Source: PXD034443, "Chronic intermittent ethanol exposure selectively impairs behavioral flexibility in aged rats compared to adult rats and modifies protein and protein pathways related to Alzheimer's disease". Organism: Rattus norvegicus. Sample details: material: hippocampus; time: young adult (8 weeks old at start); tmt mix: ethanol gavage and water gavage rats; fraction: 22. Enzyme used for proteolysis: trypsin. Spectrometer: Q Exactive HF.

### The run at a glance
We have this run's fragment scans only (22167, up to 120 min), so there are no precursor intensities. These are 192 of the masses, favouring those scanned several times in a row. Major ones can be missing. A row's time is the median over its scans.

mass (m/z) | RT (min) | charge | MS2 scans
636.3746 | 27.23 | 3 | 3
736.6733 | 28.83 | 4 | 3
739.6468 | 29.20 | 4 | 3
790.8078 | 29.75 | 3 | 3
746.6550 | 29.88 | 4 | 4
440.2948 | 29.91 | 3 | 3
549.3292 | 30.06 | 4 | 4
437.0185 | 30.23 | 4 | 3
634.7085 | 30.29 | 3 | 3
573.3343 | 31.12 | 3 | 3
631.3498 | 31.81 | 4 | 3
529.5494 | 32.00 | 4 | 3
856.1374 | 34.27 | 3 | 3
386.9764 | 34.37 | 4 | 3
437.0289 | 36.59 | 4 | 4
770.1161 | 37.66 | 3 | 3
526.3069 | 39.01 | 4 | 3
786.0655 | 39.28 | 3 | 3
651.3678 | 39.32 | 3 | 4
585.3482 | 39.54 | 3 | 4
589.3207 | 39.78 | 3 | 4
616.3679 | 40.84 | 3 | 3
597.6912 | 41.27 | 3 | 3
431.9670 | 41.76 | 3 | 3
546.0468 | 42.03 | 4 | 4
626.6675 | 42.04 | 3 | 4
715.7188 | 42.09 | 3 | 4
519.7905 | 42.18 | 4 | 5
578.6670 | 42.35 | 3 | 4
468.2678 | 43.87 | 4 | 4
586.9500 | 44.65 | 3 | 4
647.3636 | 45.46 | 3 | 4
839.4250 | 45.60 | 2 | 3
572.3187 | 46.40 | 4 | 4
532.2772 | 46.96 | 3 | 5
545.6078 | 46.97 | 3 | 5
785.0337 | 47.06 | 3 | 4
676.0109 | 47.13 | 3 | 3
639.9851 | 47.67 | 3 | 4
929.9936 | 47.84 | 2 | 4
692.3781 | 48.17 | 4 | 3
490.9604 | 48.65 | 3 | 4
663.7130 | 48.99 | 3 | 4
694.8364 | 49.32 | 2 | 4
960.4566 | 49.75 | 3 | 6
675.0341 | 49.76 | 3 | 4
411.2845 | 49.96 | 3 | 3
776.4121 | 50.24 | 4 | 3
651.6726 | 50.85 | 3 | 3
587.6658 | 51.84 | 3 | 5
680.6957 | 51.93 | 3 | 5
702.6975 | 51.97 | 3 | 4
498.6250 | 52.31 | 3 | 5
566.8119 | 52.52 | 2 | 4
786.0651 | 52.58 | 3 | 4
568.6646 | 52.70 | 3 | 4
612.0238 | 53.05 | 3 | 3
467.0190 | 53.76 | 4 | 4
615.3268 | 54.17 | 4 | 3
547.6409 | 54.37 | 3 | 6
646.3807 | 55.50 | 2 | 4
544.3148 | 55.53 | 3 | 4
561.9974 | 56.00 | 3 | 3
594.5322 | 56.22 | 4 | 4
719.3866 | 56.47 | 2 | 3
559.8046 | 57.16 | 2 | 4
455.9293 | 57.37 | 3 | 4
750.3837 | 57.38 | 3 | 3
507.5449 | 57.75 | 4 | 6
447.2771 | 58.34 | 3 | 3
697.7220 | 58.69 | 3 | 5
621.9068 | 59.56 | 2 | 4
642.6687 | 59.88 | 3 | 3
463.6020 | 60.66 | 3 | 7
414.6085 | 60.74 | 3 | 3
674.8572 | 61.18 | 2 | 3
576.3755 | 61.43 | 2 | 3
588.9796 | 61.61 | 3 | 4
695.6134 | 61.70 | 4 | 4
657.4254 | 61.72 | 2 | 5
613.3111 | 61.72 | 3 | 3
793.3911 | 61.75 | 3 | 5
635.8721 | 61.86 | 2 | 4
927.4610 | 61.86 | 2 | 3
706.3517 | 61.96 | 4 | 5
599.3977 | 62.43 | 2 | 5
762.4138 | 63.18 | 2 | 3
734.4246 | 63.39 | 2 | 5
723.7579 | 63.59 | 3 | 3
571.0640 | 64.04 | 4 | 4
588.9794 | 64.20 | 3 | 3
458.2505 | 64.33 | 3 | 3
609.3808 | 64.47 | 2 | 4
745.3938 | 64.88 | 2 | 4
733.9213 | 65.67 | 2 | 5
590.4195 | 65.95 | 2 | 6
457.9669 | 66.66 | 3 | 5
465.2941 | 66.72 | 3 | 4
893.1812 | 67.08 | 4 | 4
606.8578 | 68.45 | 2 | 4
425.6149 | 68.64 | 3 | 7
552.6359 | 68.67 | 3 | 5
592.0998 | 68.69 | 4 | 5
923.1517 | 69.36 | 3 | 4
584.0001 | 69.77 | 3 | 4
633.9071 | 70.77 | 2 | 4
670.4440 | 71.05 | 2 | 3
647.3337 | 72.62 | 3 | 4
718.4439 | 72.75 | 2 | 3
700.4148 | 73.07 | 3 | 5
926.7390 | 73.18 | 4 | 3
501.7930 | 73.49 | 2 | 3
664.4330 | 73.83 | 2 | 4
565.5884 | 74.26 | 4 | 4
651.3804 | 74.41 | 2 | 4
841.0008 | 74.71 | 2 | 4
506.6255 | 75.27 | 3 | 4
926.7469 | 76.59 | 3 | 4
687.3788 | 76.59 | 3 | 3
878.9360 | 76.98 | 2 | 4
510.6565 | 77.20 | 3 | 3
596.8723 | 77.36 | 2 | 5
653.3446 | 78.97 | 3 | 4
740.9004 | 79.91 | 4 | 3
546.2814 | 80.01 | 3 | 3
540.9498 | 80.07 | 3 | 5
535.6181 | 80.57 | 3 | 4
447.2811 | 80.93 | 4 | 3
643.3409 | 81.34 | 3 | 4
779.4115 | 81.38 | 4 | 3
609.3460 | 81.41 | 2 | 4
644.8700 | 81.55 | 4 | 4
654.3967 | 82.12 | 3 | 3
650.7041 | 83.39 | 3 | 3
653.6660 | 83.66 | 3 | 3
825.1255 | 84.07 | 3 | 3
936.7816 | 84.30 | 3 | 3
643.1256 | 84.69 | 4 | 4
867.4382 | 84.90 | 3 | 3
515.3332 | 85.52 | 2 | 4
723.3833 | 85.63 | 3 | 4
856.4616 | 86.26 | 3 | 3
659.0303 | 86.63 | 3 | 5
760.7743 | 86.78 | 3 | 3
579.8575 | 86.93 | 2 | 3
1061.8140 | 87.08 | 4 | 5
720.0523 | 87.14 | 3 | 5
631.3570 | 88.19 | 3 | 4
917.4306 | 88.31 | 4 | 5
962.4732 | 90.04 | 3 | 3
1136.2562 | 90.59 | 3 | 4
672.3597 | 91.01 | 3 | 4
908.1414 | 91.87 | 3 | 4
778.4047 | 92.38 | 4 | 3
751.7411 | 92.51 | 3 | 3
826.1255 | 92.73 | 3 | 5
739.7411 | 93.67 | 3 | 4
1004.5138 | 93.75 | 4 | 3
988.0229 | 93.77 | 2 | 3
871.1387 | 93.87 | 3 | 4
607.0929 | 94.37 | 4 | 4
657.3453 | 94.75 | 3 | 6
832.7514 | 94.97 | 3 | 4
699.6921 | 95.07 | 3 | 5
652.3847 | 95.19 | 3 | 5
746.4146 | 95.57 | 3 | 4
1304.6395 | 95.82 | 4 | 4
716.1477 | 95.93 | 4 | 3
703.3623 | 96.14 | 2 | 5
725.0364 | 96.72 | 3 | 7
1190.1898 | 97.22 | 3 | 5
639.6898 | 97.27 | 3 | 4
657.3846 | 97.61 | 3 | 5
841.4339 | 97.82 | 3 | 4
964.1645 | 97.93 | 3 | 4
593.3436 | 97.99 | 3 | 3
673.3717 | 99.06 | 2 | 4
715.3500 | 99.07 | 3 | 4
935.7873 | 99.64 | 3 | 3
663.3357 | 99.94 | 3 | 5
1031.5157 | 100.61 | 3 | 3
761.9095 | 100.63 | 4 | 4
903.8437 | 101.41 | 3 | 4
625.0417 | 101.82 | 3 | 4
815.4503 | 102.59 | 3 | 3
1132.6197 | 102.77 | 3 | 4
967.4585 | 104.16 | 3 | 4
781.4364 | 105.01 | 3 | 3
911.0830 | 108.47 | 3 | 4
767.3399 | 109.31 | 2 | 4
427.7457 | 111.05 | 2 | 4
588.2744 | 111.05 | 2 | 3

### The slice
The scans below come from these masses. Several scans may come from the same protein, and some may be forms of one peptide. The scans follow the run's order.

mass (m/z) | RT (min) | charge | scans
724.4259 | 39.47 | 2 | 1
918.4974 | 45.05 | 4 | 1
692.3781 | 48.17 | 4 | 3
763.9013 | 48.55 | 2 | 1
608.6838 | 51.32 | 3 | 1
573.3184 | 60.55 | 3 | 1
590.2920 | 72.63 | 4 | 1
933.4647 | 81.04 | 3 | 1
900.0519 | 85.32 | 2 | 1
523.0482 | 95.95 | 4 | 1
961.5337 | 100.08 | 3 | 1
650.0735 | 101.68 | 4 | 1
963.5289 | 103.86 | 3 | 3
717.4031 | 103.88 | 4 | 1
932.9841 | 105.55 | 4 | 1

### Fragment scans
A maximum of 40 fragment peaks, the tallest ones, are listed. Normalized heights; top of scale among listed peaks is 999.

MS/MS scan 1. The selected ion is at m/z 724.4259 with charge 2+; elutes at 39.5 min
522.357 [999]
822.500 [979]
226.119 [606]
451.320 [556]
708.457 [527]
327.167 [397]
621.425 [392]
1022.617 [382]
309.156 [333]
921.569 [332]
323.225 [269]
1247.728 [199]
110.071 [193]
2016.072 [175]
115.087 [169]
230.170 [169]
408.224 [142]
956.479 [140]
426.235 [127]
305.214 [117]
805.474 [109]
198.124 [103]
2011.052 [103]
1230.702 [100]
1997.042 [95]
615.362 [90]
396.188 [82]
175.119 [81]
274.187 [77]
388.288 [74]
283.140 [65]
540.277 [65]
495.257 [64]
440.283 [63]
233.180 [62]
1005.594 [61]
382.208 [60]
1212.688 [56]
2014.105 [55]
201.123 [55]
Candidate peptides: {"LSPQTVNSVAK(+304.21)": "near certain"}
Source protein: Sorcin (Sri, A0ABK0LNI2)
Peak annotations:
* 198.124 = int(PQ-CO)
* 201.123 = b2
* 226.119 = int(PQ)
* 305.214 = cleaved tag
* 309.156 = int(PQT-H2O)
* 327.167 = int(PQT)
* 408.224 = b4-H2O
* 426.235 = b4
* 451.320 = y1
* 522.357 = y2
* 540.277 = int(PQTVN)
* 615.362 = y9-H2O^2
* 621.425 = y3
* 708.457 = y4
* 805.474 = y5-NH3
* 822.500 = y5
* 921.569 = y6
* 1005.594 = y7-NH3
* 1022.617 = y7
* 1230.702 = y9-NH3
* 1247.728 = y9

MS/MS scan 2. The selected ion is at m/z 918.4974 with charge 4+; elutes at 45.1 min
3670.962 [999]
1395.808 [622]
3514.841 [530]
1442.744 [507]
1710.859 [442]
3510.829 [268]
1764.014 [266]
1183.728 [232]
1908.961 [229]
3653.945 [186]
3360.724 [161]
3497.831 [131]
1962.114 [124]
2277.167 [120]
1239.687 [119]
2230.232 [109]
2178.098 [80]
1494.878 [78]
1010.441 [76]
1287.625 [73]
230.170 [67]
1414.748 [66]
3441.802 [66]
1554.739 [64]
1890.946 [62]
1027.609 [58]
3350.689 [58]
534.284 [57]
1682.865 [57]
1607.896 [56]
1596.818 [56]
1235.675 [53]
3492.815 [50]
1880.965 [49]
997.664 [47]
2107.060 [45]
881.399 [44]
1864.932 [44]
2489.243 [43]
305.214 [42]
Candidate peptides: unassigned

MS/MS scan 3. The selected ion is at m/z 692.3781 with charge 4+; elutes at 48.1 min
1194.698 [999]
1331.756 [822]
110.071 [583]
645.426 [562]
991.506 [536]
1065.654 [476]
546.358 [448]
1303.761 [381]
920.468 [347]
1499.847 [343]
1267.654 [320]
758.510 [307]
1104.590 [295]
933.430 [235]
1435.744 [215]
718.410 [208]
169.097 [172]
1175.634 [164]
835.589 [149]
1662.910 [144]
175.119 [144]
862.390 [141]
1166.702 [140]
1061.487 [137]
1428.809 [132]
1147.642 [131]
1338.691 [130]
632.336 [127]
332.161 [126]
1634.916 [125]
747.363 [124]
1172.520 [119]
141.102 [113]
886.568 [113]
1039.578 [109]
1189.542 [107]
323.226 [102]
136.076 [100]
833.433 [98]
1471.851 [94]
Candidate peptides: {"(+304.21)-K(+304.21)VNDEHPAYLASDEITTVR": "near certain"}
Source protein: Dynamin-like GTPase OPA1, mitochondrial (Opa1, Q2TA68)
Peak annotations:
* 110.071 = immonium H
* 136.076 = immonium Y
* 141.102 = int(PA-CO)
* 169.097 = int(PA)
* 175.119 = y1
* 332.161 = int(PAY)
* 718.410 = y6
* 833.433 = y7
* 920.468 = y8
* 991.506 = y9
* 1065.654 = b4
* 1104.590 = y10
* 1166.702 = a5
* 1194.698 = b5
* 1267.654 = y11
* 1303.761 = a6
* 1331.756 = b6
* 1338.691 = y12
* 1428.809 = b7
* 1435.744 = y13
* 1471.851 = a8
* 1499.847 = b8
* 1634.916 = a9
* 1662.910 = b9

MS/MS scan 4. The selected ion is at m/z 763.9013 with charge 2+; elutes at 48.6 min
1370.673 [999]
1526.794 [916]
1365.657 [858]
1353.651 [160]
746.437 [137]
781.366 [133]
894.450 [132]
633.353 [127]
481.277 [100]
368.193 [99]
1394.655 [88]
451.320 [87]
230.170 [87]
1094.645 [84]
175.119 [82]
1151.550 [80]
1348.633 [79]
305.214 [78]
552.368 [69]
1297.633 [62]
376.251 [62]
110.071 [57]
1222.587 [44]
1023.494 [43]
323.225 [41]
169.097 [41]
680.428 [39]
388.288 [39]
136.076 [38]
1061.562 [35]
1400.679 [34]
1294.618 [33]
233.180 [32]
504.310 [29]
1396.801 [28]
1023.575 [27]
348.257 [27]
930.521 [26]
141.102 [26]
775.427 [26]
Candidate peptides: {"(+304.21)-AQELPSMYQR": "near certain"}
Source protein: Prohibitin-2 (Phb2, Q5XIH7)
Peak annotations:
* 136.076 = immonium Y
* 175.119 = y1
* 305.214 = cleaved tag
* 348.257 = a1
* 376.251 = b1
* 504.310 = b2
* 633.353 = b3
* 746.437 = b4
* 781.366 = y6
* 894.450 = y7
* 930.521 = b6
* 1023.494 = y8
* 1061.562 = b7
* 1151.550 = y9
* 1526.794 = p

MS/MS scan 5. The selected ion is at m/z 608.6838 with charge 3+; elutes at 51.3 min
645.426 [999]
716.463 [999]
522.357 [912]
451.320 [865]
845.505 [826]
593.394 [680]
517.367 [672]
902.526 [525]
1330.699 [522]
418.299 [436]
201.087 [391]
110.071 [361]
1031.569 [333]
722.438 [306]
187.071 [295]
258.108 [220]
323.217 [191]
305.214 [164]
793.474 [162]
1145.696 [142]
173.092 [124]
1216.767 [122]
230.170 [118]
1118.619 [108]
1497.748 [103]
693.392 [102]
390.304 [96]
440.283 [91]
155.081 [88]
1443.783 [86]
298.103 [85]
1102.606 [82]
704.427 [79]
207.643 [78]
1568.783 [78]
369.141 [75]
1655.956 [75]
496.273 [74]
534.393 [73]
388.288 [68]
Candidate peptides: {"(+304.21)-IVQAEGEAEAAK(+304.21)": "near certain"}
Source protein: Prohibitin-2 (Phb2, Q5XIH7)
Peak annotations:
* 173.092 = int(AE-CO)
* 187.071 = int(EG)
* 201.087 = int(AE)
* 258.108 = int(AEG)
* 305.214 = cleaved tag
* 390.304 = a1
* 418.299 = b1
* 451.320 = y1
* 517.367 = b2
* 522.357 = y2
* 593.394 = y3
* 645.426 = b3
* 704.427 = y4-H2O
* 716.463 = b4
* 722.438 = y4
* 793.474 = y5
* 845.505 = b5
* 902.526 = b6
* 1031.569 = b7
* 1102.606 = b8

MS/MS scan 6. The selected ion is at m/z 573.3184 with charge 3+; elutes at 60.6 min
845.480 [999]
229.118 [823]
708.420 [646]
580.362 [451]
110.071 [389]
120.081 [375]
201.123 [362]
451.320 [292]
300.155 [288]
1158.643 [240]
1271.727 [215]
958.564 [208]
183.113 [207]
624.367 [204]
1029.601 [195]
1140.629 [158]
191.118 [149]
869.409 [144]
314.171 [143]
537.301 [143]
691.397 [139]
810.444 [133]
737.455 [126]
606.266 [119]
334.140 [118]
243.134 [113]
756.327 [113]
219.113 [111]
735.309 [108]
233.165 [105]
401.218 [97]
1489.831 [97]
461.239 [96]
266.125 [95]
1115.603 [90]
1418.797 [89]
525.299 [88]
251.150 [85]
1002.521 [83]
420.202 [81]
Candidate peptides: {"LDAFIEALHQEK(+304.21)": "near certain"}
Source protein: Dynamin-like GTPase OPA1, mitochondrial (Opa1, Q2TA68)
Peak annotations:
* 110.071 = immonium H
* 120.081 = immonium F
* 191.118 = int(AF-CO)
* 201.123 = a2
* 219.113 = int(AF)
* 229.118 = b2
* 243.134 = int(IE)
* 251.150 = int(LH)
* 266.125 = int(HQ)
* 300.155 = b3
* 314.171 = int(IEA)
* 334.140 = int(DAF)
* 451.320 = y1
* 461.239 = int(AFIE)
* 580.362 = y2
* 691.397 = y3-NH3
* 708.420 = y3
* 845.480 = y4
* 958.564 = y5
* 1029.601 = y6
* 1140.629 = y7-H2O
* 1158.643 = y7
* 1271.727 = y8
* 1418.797 = y9
* 1489.831 = y10

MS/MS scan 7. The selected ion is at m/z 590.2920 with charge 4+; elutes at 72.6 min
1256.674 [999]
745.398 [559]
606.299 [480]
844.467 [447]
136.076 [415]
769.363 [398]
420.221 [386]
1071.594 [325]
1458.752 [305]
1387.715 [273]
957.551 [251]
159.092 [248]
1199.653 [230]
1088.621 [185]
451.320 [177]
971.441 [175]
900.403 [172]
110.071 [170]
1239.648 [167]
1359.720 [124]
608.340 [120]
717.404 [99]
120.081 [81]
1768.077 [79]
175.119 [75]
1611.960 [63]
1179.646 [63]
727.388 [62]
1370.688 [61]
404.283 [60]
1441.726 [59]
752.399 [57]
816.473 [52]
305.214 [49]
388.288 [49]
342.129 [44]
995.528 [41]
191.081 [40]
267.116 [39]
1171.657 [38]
Candidate peptides: {"(+304.21)-AMTHVINQGMAMYWGTSR": "near certain"}
Source protein: Voltage-gated potassium channel subunit beta-1 (Kcnab1, P63144) (or a close relative)
Peak annotations:
* 110.071 = immonium H
* 136.076 = immonium Y
* 159.092 = immonium W
* 175.119 = y1
* 305.214 = cleaved tag
* 420.221 = y4
* 606.299 = y5
* 608.340 = b3
* 717.404 = a4
* 727.388 = b4-H2O
* 745.398 = b4
* 769.363 = y6
* 816.473 = a5
* 844.467 = b5
* 900.403 = y7
* 957.551 = b6
* 971.441 = y8
* 1071.594 = b7
* 1171.657 = a8
* 1199.653 = b8
* 1239.648 = b9-NH3
* 1256.674 = b9
* 1359.720 = a10
* 1370.688 = b10-NH3
* 1387.715 = b10
* 1441.726 = b11-NH3
* 1458.752 = b11

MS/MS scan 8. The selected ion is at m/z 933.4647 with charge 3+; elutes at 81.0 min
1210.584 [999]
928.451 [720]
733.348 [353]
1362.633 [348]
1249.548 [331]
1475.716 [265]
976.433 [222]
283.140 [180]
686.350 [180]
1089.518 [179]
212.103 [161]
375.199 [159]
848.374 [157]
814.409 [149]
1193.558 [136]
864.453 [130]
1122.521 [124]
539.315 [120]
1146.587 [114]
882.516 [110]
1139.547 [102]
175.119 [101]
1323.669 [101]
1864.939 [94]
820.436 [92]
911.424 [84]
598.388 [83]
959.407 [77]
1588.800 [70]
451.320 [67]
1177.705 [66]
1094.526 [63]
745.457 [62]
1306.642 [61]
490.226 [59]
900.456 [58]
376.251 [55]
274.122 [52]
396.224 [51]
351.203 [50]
Candidate peptides: {"(+304.21)-AYM(+15.99)QNPNAIILC(+57.02)IQDGSVDAER": "near certain"}
Source protein: Dynamin-like GTPase OPA1, mitochondrial (Opa1, Q2TA68)
Peak annotations:
* 175.119 = y1
* 212.103 = int(NP)
* 274.122 = int(LC(+57.02))
* 283.140 = int(PNA)
* 375.199 = y3
* 376.251 = b1
* 396.224 = int(PNAI)
* 490.226 = y4
* 539.315 = b2
* 686.350 = b3
* 733.348 = y7
* 814.409 = b4
* 848.374 = y8
* 864.453 = b5-CH4SO
* 900.456 = a5
* 911.424 = b5-NH3
* 928.451 = b5
* 959.407 = y9-NH3
* 976.433 = y9
* 1089.518 = y10
* 1122.521 = b7-NH3
* 1139.547 = b7
* 1146.587 = b8-CH4SO
* 1193.558 = b8-NH3
* 1210.584 = b8
* 1249.548 = y11
* 1306.642 = b9-NH3
* 1323.669 = b9
* 1362.633 = y12
* 1475.716 = y13
* 1588.800 = y14

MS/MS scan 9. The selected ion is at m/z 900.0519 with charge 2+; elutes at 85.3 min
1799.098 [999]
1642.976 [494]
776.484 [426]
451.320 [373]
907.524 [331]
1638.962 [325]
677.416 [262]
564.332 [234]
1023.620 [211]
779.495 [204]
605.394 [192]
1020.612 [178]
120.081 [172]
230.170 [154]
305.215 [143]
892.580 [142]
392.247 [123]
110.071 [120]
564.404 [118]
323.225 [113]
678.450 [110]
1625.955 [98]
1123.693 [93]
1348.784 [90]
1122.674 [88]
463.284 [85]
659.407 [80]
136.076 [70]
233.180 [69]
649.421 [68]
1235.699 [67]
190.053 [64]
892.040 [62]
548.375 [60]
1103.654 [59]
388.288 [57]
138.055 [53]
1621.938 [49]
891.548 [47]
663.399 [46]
Candidate peptides: {"(+304.21)-SATIVMLTNLK(+304.21)": "near certain"}
Source protein: Receptor-type tyrosine-protein phosphatase epsilon (Ptpre, B2GV87)
Peak annotations:
* 305.215 = cleaved tag
* 392.247 = b1
* 451.320 = y1
* 463.284 = b2
* 564.332 = b3
* 564.404 = y2
* 649.421 = a4
* 659.407 = b4-H2O
* 677.416 = b4
* 678.450 = y3
* 776.484 = b5
* 779.495 = y4
* 892.580 = y5
* 907.524 = b6
* 1020.612 = b7
* 1023.620 = y6
* 1103.654 = b8-H2O
* 1235.699 = b9
* 1348.784 = b10
* 1799.098 = p

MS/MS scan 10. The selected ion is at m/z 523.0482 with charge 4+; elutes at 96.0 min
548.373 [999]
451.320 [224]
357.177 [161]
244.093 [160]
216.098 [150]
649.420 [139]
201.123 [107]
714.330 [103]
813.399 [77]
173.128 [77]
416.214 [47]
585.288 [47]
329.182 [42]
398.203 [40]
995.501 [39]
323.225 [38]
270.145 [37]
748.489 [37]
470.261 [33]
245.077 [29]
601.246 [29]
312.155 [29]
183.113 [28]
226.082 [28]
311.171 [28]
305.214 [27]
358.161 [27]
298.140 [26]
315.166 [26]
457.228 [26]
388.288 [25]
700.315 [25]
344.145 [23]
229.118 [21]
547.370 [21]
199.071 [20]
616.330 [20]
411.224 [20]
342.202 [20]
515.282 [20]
Candidate peptides: {"NEILDEVISLSQVTPK(+304.21)": "near certain"}
Source protein: Dynamin-like GTPase OPA1, mitochondrial (Opa1, Q2TA68)
Peak annotations:
* 173.128 = int(IS-CO)
* 183.113 = int(IS-H2O)
* 201.123 = int(IS)
* 216.098 = a2
* 226.082 = b2-H2O
* 229.118 = int(LD)
* 244.093 = b2
* 245.077 = int(DE)
* 305.214 = cleaved tag
* 315.166 = int(SQV)
* 329.182 = a3
* 342.202 = int(ILD)
* 344.145 = int(DEV)
* 357.177 = b3
* 358.161 = int(LDE)
* 416.214 = int(SLSQ)
* 451.320 = y1
* 457.228 = int(LDEV)
* 470.261 = b4
* 548.373 = y2
* 585.288 = b5
* 649.420 = y3
* 714.330 = b6
* 748.489 = y4
* 813.399 = b7
* 995.501 = b9-H2O

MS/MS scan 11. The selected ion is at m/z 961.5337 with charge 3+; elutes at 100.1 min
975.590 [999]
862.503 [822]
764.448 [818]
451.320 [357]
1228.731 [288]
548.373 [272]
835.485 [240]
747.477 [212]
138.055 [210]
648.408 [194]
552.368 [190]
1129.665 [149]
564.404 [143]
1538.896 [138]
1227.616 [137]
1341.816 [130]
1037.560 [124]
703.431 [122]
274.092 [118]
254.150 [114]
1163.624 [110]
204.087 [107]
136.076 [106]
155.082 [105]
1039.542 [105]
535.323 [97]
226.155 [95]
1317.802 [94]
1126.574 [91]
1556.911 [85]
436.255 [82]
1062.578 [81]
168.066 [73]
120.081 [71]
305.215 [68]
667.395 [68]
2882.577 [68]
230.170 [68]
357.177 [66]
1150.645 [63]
Candidate peptides: {"(+304.21)-MVLVDLPGVINTVTSGM(+15.99)APDTK(+304.21)": "near certain"}
Source protein: Dynamin-like GTPase OPA1, mitochondrial (Opa1, Q2TA68)
Peak annotations:
* 155.082 = int(PG)
* 254.150 = int(PGV)
* 305.215 = cleaved tag
* 436.255 = b1
* 451.320 = y1
* 535.323 = b2
* 552.368 = y2
* 648.408 = b3
* 667.395 = y3
* 747.477 = b4
* 764.448 = y4
* 835.485 = y5
* 862.503 = b5
* 975.590 = b6
* 1039.542 = y7
* 1062.578 = y8-CH4SO
* 1126.574 = y8
* 1129.665 = b8
* 1163.624 = y9-CH4SO
* 1227.616 = y9
* 1228.731 = b9
* 1341.816 = b10
* 1538.896 = b12-H2O
* 1556.911 = b12
* 2882.577 = p

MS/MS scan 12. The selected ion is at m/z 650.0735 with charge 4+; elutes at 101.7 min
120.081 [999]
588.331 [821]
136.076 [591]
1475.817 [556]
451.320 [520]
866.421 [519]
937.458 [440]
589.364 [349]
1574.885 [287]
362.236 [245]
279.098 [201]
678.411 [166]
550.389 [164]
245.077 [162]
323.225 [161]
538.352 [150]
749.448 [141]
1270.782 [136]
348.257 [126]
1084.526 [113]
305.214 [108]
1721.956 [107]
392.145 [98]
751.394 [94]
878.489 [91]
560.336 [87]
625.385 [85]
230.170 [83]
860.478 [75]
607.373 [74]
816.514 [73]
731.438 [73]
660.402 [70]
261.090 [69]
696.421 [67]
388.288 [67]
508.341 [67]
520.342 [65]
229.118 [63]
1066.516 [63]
Candidate peptides: none found

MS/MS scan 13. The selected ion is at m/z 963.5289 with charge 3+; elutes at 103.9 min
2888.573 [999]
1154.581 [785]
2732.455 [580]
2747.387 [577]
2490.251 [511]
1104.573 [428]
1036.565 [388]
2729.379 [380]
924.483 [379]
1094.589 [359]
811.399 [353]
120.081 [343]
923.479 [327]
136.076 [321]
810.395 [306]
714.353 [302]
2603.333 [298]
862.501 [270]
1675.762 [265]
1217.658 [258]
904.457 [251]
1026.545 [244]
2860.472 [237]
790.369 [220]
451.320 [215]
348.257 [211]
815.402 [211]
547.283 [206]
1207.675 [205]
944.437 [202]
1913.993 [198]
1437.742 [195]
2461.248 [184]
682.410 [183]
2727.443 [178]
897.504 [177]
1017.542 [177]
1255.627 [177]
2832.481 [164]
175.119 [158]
Candidate peptides: {"(+304.21)-MVLVDLPGVINTVTSGMAPDTK(+304.21) with a sodium ion in place of a proton (+21.982 Da) (unlocalised)": "toss-up", "(+304.21)-GVYHDDK(+304.21)QPTFRALYEAIR selected as M+1": "long shot"}
Another sequence also explains some of the peaks.
Source protein: Dynamin-like GTPase OPA1, mitochondrial (Opa1, Q2TA68), if the peptide is right
Peak annotations for the first candidate:
* 451.320 = y1
* 862.501 = b5
* 1913.993 = y16
* 2888.573 = p

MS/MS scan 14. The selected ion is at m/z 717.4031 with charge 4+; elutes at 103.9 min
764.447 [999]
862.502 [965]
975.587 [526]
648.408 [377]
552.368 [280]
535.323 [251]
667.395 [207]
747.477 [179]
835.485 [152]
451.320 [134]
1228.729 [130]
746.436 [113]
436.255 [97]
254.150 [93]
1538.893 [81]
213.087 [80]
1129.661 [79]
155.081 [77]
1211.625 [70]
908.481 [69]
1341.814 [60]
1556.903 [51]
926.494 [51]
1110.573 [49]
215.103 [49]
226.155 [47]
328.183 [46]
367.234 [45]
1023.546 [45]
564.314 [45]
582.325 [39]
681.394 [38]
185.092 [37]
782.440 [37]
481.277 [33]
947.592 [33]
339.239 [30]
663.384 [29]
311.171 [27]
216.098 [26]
Compared with scan 11, this peptide measures about 16.00 Da lighter. The peaks in common include scan 11's b9, b10, b12, y1, y2, y3, y4 and y5. Moved by the same mass: scan 11's y7 to 1023.546, y8 to 1110.573, y9 to 1211.625.
Candidate peptides: {"(+304.21)-MVLVDLPGVINTVTSGMAPDTK(+304.21)": "near certain"}
Source protein: Dynamin-like GTPase OPA1, mitochondrial (Opa1, Q2TA68)
Peak annotations:
* 155.081 = int(PG)
* 185.092 = int(PD-CO)
* 213.087 = int(PD)
* 215.103 = int(VD)
* 216.098 = int(NT)
* 254.150 = int(PGV)
* 367.234 = int(LPGV)
* 436.255 = b1
* 451.320 = y1
* 481.277 = int(PGVIN)
* 535.323 = b2
* 552.368 = y2
* 582.325 = int(PGVINT)
* 648.408 = b3
* 667.395 = y3
* 746.436 = y4-H2O
* 747.477 = b4
* 764.447 = y4
* 835.485 = y5
* 862.502 = b5
* 947.592 = a6
* 975.587 = b6
* 1023.546 = y7
* 1110.573 = y8
* 1129.661 = b8
* 1211.625 = y9
* 1228.729 = b9
* 1341.814 = b10
* 1538.893 = b12-H2O
* 1556.903 = b12

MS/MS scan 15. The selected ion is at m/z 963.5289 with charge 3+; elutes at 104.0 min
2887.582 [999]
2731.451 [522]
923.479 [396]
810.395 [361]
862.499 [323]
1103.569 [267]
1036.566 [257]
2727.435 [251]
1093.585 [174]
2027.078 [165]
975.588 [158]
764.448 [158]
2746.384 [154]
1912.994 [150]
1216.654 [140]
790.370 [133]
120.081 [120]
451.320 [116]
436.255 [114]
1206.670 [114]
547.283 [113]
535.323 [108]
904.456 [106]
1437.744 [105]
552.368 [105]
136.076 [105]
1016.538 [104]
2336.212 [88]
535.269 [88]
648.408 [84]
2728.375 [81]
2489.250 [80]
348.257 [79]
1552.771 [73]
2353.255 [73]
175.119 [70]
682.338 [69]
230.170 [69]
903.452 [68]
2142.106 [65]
Candidate peptides: {"(+304.21)-MVLVDLPGVINTVTSGMAPDTK(+304.21) and a sodium ion in place of a proton (+21.982 Da), position not fixed by the fragments": "toss-up"}
Source protein: Dynamin-like GTPase OPA1, mitochondrial (Opa1, Q2TA68), if the peptide is right
Peak annotations:
* 436.255 = b1
* 451.320 = y1
* 535.323 = b2
* 552.368 = y2
* 648.408 = b3
* 862.499 = b5
* 975.588 = b6
* 2027.078 = y17
* 2142.106 = y18

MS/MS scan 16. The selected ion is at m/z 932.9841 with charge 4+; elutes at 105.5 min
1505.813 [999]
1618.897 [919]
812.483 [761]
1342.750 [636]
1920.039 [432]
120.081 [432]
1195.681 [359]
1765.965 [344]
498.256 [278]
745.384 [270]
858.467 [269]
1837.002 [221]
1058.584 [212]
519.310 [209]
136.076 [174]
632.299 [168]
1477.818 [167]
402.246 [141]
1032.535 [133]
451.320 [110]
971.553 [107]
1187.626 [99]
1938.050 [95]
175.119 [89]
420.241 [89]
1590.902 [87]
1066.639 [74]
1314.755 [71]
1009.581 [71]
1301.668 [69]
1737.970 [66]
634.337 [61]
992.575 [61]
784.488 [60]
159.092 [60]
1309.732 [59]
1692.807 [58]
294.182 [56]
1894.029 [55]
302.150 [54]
Candidate peptides: {"(+304.21)-DVDK(+304.21)EFYLFATVFDENESLLLDDNIR": "near certain"}
Source protein: Ceruloplasmin (Cp, P13635)
Peak annotations:
* 120.081 = immonium F
* 136.076 = immonium Y
* 175.119 = y1
* 402.246 = y3
* 420.241 = b1
* 519.310 = b2
* 632.299 = y5
* 634.337 = b3
* 745.384 = y6
* 858.467 = y7
* 971.553 = y8
* 1032.535 = y23^3
* 1058.584 = y9
* 1066.639 = b4
* 1187.626 = y10
* 1195.681 = b5
* 1301.668 = y11
* 1314.755 = a6
* 1342.750 = b6
* 1477.818 = a7
* 1505.813 = b7
* 1590.902 = a8
* 1618.897 = b8
* 1692.807 = y14
* 1737.970 = a9
* 1765.965 = b9
* 1837.002 = b10
* 1920.039 = b11-H2O
* 1938.050 = b11

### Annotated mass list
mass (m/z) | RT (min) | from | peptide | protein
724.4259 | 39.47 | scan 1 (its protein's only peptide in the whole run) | LSPQTVNSVAK(+304.21) | Sri (rests on one peptide)
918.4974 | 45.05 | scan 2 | unlabelled | -
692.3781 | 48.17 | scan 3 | (+304.21)-K(+304.21)VNDEHPAYLASDEITTVR | Opa1
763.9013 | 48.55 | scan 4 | (+304.21)-AQELPSMYQR | Phb2
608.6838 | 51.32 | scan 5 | (+304.21)-IVQAEGEAEAAK(+304.21) | Phb2
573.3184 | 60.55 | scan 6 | LDAFIEALHQEK(+304.21) | Opa1
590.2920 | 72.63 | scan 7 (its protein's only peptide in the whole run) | (+304.21)-AMTHVINQGMAMYWGTSR | Kcnab1 (or a close relative) (rests on one peptide)
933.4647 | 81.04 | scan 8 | (+304.21)-AYM(+15.99)QNPNAIILC(+57.02)IQDGSVDAER | Opa1
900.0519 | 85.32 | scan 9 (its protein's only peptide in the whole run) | (+304.21)-SATIVMLTNLK(+304.21) | Ptpre (rests on one peptide)
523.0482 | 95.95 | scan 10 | NEILDEVISLSQVTPK(+304.21) | Opa1
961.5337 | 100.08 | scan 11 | (+304.21)-MVLVDLPGVINTVTSGM(+15.99)APDTK(+304.21) | Opa1
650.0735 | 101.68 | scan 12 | unlabelled | -
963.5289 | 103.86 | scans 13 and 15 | (+304.21)-MVLVDLPGVINTVTSGMAPDTK(+304.21) + a sodium ion in place of a proton (+21.982 Da) (site open) (only a guess) | Opa1, if the peptide is right
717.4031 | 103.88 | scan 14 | (+304.21)-MVLVDLPGVINTVTSGMAPDTK(+304.21) | Opa1
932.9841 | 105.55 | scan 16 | (+304.21)-DVDK(+304.21)EFYLFATVFDENESLLLDDNIR | Cp

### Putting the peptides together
- Scans 3, 6, 8, 10, 11 and 14: 5 peptides of Dynamin-like GTPase OPA1, mitochondrial (Opa1, Q2TA68). These scans cover residues 394-415, 424-445, 599-614, 800-818 and 949-960 of its 960 residues. Scans 13 and 15 may belong here too.
- Scans 4 and 5: 2 peptides of Prohibitin-2 (Phb2, Q5XIH7). These scans cover residues 114-123 and 225-236 of its 299 residues.